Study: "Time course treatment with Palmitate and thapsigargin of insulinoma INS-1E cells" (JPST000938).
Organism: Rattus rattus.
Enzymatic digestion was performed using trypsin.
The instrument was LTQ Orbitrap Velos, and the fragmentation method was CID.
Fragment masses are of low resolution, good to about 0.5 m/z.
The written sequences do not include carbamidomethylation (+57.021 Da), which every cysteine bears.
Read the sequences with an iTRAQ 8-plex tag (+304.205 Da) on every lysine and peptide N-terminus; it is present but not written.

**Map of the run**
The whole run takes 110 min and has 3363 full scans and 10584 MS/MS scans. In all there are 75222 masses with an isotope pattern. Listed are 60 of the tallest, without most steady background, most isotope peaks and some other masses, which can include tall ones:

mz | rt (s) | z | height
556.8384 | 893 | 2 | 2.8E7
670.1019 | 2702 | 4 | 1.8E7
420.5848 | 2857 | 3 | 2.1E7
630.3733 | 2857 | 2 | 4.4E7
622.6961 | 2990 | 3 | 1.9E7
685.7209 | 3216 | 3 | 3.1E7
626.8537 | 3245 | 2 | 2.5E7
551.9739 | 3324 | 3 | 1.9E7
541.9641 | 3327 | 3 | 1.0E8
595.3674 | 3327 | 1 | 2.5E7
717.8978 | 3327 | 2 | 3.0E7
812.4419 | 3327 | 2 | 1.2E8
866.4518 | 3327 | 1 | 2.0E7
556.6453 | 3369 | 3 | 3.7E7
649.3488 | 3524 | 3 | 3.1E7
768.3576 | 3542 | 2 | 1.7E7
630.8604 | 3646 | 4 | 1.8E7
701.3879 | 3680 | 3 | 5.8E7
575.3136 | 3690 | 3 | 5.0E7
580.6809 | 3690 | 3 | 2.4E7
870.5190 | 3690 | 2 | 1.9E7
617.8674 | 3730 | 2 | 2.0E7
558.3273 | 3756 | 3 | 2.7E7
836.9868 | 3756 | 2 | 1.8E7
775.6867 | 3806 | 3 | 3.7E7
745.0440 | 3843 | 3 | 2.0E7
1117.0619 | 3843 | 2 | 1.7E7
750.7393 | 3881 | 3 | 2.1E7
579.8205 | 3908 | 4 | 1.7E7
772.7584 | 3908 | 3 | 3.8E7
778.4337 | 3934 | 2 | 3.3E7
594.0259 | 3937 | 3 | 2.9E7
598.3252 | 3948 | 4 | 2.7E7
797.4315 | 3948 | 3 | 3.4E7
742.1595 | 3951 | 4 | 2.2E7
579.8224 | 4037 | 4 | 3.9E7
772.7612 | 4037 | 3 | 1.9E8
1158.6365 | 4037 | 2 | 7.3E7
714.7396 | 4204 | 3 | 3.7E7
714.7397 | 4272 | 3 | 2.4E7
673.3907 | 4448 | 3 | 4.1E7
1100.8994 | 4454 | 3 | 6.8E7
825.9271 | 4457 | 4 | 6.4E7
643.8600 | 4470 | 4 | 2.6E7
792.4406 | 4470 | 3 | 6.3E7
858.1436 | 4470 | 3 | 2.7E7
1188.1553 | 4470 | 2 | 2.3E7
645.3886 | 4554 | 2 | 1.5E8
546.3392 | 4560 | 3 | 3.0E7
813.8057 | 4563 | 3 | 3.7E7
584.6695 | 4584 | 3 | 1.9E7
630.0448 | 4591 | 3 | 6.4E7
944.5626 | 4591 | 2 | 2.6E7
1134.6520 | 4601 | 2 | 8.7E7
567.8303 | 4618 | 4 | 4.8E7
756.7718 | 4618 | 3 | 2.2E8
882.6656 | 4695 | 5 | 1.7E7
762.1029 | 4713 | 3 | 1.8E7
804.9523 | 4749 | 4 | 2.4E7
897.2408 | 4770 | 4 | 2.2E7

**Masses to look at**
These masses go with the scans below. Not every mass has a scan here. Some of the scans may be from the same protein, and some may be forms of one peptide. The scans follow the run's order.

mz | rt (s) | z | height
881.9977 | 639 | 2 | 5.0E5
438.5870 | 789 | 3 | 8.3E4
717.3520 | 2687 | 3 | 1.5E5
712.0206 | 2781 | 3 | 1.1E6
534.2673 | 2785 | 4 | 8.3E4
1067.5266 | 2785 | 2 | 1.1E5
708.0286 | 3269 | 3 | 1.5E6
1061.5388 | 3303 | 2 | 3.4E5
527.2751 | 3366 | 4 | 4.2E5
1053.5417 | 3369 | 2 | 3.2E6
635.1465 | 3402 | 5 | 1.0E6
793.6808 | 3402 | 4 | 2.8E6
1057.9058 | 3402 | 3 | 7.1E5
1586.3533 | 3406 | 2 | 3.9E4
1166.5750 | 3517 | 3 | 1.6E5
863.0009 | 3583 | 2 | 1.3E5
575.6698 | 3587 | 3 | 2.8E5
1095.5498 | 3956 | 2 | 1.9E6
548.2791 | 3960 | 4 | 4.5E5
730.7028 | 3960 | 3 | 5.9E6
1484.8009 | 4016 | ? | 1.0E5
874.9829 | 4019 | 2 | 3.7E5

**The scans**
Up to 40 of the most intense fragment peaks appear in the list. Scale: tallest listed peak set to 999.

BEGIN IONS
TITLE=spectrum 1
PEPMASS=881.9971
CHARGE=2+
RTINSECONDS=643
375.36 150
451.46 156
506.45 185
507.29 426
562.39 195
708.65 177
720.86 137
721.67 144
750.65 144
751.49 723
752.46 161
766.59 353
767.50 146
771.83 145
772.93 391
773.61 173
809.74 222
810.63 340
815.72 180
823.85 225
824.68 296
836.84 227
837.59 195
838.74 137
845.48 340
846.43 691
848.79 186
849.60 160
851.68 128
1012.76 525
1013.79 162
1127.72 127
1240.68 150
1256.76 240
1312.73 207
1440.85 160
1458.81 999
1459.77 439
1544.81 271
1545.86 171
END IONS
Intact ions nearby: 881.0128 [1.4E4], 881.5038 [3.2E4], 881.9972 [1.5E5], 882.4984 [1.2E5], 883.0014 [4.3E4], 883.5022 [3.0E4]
Interpreted peaks:
ion	m/z
b4	751.49
y3	1012.76
b2	507.29
y5	1256.76
b6	1312.73
y2-H2O	562.39
y3 iso1	1013.79
b4 iso1	752.46
y1	451.46
y4	1127.72
Call: SDEDKEK, more likely than not, 65%

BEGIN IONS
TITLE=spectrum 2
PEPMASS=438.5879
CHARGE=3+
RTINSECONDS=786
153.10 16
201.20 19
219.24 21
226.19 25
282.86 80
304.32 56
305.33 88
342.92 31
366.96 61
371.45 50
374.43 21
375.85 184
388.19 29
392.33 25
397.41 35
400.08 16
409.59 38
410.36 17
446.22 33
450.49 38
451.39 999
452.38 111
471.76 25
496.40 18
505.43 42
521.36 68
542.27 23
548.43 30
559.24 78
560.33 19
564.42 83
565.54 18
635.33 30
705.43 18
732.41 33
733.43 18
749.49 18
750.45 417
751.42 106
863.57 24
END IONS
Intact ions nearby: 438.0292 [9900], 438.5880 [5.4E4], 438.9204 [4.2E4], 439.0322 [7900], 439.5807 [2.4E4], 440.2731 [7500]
Interpreted peaks: nothing assigned
Call: no confident match

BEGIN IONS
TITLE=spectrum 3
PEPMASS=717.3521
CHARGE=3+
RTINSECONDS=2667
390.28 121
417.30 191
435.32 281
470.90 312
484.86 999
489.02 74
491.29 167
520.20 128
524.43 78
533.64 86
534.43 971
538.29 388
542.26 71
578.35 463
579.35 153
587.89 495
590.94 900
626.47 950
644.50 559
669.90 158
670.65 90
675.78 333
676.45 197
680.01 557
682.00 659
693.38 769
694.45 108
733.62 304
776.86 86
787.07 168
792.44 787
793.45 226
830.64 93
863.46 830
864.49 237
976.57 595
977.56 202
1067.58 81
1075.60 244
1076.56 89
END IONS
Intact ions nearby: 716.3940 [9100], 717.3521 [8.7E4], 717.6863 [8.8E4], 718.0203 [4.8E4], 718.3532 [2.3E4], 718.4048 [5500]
Interpreted peaks: nothing assigned
Call: unassigned

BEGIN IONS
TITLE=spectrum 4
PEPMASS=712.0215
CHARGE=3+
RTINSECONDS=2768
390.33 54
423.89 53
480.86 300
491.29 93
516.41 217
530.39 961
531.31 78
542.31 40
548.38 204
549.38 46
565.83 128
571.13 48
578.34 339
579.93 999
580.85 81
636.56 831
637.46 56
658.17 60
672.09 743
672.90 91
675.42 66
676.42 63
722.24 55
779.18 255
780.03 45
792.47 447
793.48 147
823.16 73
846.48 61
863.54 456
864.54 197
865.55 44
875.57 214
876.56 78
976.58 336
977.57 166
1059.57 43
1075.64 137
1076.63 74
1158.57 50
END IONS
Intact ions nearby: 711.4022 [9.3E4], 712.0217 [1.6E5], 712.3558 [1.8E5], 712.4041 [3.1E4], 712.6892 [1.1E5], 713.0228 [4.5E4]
Interpreted peaks:
ion	m/z
b7^2	579.93
b6^2	530.39
b8^2	636.56
b9^2	672.09
y8	863.54
y7	792.47
y5	578.34
y9	976.58
b5^2	480.86
b11^2	779.18
y8 iso1	864.54
y9 iso1	977.57
y7 iso1	793.48
y10	1075.64
y4	491.29
y10 iso1	1076.63
y6-H2O	675.42
b4	846.48
y3	390.33
b7	1158.57
b6	1059.57
Call: CHEDNVVLAVDSTTNR, almost certain, 99%

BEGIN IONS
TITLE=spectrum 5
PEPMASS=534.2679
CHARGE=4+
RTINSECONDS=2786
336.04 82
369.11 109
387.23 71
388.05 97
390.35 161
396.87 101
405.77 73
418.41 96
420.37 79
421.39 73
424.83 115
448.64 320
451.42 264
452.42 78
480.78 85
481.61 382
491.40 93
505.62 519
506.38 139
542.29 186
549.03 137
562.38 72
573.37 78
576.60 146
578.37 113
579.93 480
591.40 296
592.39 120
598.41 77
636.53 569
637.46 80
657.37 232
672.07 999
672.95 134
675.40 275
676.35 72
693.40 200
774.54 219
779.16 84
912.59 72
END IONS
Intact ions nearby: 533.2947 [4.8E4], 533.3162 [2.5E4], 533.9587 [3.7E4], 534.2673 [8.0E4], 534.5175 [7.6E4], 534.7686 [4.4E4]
Same neutral mass as scan 4, in a different charge state and at about the same time. Shared peaks include scan 4's b5^2, b7^2, b8^2, b9^2, b11^2, y3, y4 and y5.
Interpreted peaks:
ion	m/z
b9^2	672.07
b8^2	636.53
b7^2	579.93
y6-H2O	675.40
y6	693.40
y3	390.35
y5	578.37
y7^2	396.87
y4	491.40
b5^2	480.78
b11^2	779.16
Call: CHEDNVVLAVDSTTNR, almost certain, 99%

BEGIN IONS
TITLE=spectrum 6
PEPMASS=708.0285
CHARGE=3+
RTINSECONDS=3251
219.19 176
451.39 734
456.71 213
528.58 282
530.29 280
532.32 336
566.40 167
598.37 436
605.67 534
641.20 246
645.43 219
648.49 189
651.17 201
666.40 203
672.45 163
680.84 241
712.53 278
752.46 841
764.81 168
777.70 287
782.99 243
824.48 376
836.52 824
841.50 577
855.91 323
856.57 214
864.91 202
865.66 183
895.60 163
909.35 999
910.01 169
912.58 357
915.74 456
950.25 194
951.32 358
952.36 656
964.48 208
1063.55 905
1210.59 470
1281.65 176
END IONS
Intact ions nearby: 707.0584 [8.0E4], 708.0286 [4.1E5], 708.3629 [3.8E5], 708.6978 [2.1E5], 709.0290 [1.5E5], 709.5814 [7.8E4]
Interpreted peaks:
ion	m/z
b7	1063.55
b12^2	836.52
y1	451.39
y4	841.50
b8^2	605.67
b8	1210.59
y2	598.37
y4-NH3	824.48
y5	912.58
b7^2	532.32
y6^2	530.29
y3	712.53
b9^2	641.20
y5^2	456.71
b6	964.48
b9	1281.65
b2	566.40
y5-NH3	895.60
Call: TCVAP[+15.9949]DVFAENM[+15.9949]K, about even, 40%

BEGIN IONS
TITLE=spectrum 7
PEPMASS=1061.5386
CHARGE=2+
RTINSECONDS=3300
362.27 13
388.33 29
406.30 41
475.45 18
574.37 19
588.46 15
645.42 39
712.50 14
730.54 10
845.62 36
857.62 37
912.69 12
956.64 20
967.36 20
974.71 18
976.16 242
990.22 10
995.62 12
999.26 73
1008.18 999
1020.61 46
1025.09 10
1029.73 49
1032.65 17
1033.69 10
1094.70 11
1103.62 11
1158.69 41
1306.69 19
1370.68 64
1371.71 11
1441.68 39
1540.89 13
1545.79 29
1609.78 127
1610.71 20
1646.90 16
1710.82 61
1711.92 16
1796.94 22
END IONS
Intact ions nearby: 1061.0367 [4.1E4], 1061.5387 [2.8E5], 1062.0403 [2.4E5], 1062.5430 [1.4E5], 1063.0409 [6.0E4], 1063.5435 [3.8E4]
Interpreted peaks: nothing assigned
Call: unknown

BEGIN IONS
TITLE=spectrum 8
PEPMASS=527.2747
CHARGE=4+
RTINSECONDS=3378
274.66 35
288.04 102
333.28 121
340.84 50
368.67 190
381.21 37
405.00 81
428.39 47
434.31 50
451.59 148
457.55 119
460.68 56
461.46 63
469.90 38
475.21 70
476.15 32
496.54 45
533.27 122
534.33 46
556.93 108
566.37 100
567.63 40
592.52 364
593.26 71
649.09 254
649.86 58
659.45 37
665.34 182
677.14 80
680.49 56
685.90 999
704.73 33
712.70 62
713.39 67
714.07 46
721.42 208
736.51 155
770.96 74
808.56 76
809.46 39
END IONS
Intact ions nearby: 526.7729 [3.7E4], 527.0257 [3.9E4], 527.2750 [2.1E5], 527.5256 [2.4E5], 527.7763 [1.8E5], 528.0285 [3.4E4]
Interpreted peaks:
ion	m/z
y9^2	685.90
y10^2	721.42
b3	665.34
b4	736.51
y1	451.59
b3^2	333.28
b2	566.37
y9-H2O^2	677.14
y11^2	770.96
Call: TCVAPDVFAENM[+15.9949]K, highly likely, 90%

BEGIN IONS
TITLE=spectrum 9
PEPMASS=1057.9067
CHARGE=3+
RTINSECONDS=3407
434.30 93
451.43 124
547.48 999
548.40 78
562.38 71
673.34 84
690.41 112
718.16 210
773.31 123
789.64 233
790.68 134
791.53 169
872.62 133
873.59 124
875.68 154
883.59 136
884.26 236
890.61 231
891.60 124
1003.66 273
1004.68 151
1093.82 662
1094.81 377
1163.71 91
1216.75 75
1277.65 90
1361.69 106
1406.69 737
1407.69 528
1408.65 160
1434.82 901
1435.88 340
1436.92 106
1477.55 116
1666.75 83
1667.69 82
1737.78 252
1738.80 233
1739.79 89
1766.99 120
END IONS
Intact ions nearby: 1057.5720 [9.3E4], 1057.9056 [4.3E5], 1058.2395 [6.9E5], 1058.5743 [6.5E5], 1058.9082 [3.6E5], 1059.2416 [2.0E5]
Interpreted peaks:
ion	m/z
y4^2 or y2-NH3	547.48
y7	1434.82
b11	1406.69
y4	1093.82
b11 iso1	1407.69
y4 iso1	1094.81
y7 iso1	1435.88
b7	1003.66
b14	1737.78
b14 iso1	1738.80
b6	890.61
b5	791.53
b7 iso1	1004.68
y10^2	883.59
b6-H2O	872.62
y1	451.43
b6 iso1	891.60
b4	690.41
b1	434.30
b8	1163.71
b10 or y18^2	1277.65
b4-NH3	673.34
b13	1666.75
b13 iso1	1667.69
b2	562.38
Call: EQGATVLCGGEPYAPEDPKLK, almost certain, 99%

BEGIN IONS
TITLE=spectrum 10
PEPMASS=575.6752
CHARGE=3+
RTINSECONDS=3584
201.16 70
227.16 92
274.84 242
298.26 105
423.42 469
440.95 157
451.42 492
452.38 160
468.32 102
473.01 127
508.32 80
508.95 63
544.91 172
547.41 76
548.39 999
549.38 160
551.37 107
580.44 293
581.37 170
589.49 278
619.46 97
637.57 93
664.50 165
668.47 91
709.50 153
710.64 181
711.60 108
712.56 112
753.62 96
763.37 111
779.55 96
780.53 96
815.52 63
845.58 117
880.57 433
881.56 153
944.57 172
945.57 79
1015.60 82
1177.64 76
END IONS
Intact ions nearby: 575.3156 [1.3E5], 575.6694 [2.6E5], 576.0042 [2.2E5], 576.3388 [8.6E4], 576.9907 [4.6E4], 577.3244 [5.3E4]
Interpreted peaks:
ion	m/z
y2	548.39
y1	451.42
y5^2	423.42
b5	880.57
b8-H2O^2	580.44
b8^2	589.49
y2^2	274.84
b7-H2O^2	544.91
b3	664.50
y2 iso1	549.38
b5^2	440.95
b5 iso1	881.56
y5	845.58
b2	551.37
y3	619.46
b4	779.55
y9^2	637.57
b8	1177.64
Call: FVIDTPEAPK, highly likely, 90%

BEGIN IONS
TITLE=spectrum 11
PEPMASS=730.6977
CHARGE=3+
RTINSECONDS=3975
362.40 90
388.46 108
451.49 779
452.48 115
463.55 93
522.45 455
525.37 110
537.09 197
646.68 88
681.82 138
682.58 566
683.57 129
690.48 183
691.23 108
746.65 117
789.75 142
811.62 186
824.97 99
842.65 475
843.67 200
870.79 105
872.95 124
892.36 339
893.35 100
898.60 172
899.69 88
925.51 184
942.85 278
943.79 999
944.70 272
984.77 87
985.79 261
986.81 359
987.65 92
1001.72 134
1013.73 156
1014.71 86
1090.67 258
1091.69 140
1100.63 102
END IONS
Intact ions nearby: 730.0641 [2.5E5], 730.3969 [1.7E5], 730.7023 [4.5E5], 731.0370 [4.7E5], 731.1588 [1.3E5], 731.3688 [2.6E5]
Interpreted peaks:
ion	m/z
b6	943.79
y1	451.49
y3	682.58
b5	842.65
y2	522.45
b6 iso1	944.70
b7	1090.67
b5 iso1	843.67
b7-H2O^2	537.09
y4	811.62
b10^2	690.48
y5	898.60
y6	1013.73
b7 iso1	1091.69
y3 iso1	683.57
y1 iso1	452.48
b2	525.37
b13^2	870.79
y7	1100.63
b1	362.40
y5 iso1	899.69
y6 iso1	1014.71
Call: GYGFITFSDSECAK, highly likely, 90%

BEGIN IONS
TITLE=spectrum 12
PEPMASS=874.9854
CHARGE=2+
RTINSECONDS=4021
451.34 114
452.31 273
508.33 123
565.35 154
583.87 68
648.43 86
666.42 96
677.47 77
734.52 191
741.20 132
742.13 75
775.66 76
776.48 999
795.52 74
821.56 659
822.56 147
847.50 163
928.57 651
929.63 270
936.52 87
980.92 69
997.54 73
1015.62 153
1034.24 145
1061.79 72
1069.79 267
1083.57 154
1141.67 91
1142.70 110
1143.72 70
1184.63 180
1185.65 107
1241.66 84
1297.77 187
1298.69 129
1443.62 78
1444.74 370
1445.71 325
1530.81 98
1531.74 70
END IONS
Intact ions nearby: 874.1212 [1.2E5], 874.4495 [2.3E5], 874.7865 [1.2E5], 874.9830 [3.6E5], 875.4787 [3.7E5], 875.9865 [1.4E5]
Interpreted peaks:
ion	m/z
y5	821.56
b5	928.57
b1	452.31
b5 iso1	929.63
y4	734.52
y9	1297.77
y8	1184.63
y7	1083.57
b2	565.35
b6	1015.62
y5 iso1	822.56
b9	1298.69
y2	508.33
y1	451.34
y8 iso1	1185.65
b3	666.42
y6	936.52
b3-H2O	648.43
b8	1241.66
b4-H2O	795.52
b6-H2O	997.54
y8-H2O^2	583.87
Call: FLTFDSPEGK, almost certain, 99%

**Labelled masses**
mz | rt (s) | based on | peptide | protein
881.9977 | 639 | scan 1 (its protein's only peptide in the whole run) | SDEDKEK (uncertain) | Eif4g2, if the peptide is right (rests on one peptide)
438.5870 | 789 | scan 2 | unassigned | -
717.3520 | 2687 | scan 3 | unassigned | -
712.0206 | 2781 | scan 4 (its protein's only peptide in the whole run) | CHEDNVVLAVDSTTNR | Eif2b5 (rests on one peptide)
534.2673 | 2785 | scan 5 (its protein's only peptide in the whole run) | CHEDNVVLAVDSTTNR | Eif2b5 (rests on one peptide)
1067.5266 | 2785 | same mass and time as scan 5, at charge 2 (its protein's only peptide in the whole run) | CHEDNVVLAVDSTTNR | Eif2b5 (rests on one peptide)
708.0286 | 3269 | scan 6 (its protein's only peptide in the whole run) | TCVAP[+15.9949]DVFAENM[+15.9949]K (only a guess) | Hmgcs1, if the peptide is right (rests on one peptide)
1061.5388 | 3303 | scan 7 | unassigned | -
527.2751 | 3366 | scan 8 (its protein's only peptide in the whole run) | TCVAPDVFAENM[+15.9949]K | Hmgcs1 (rests on one peptide)
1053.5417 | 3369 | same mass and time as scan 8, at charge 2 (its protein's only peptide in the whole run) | TCVAPDVFAENM[+15.9949]K | Hmgcs1 (rests on one peptide)
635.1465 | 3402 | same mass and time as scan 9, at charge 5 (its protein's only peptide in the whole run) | EQGATVLCGGEPYAPEDPKLK | Aldh9a1 (rests on one peptide)
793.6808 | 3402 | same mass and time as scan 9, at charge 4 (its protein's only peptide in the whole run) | EQGATVLCGGEPYAPEDPKLK | Aldh9a1 (rests on one peptide)
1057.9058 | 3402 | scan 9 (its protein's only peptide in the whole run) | EQGATVLCGGEPYAPEDPKLK | Aldh9a1 (rests on one peptide)
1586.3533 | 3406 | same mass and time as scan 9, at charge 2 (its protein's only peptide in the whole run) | EQGATVLCGGEPYAPEDPKLK | Aldh9a1 (rests on one peptide)
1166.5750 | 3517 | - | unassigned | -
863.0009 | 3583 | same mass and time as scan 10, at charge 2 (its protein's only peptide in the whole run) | FVIDTPEAPK | Ltn1 (rests on one peptide)
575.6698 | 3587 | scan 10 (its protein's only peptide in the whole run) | FVIDTPEAPK | Ltn1 (rests on one peptide)
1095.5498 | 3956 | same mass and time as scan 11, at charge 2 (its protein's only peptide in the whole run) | GYGFITFSDSECAK | Rbm39 (rests on one peptide)
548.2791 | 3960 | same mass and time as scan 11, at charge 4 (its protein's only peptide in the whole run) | GYGFITFSDSECAK | Rbm39 (rests on one peptide)
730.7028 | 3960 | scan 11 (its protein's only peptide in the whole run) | GYGFITFSDSECAK | Rbm39 (rests on one peptide)
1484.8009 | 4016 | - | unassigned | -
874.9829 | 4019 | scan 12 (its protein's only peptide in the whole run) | FLTFDSPEGK | Tars2 (rests on one peptide)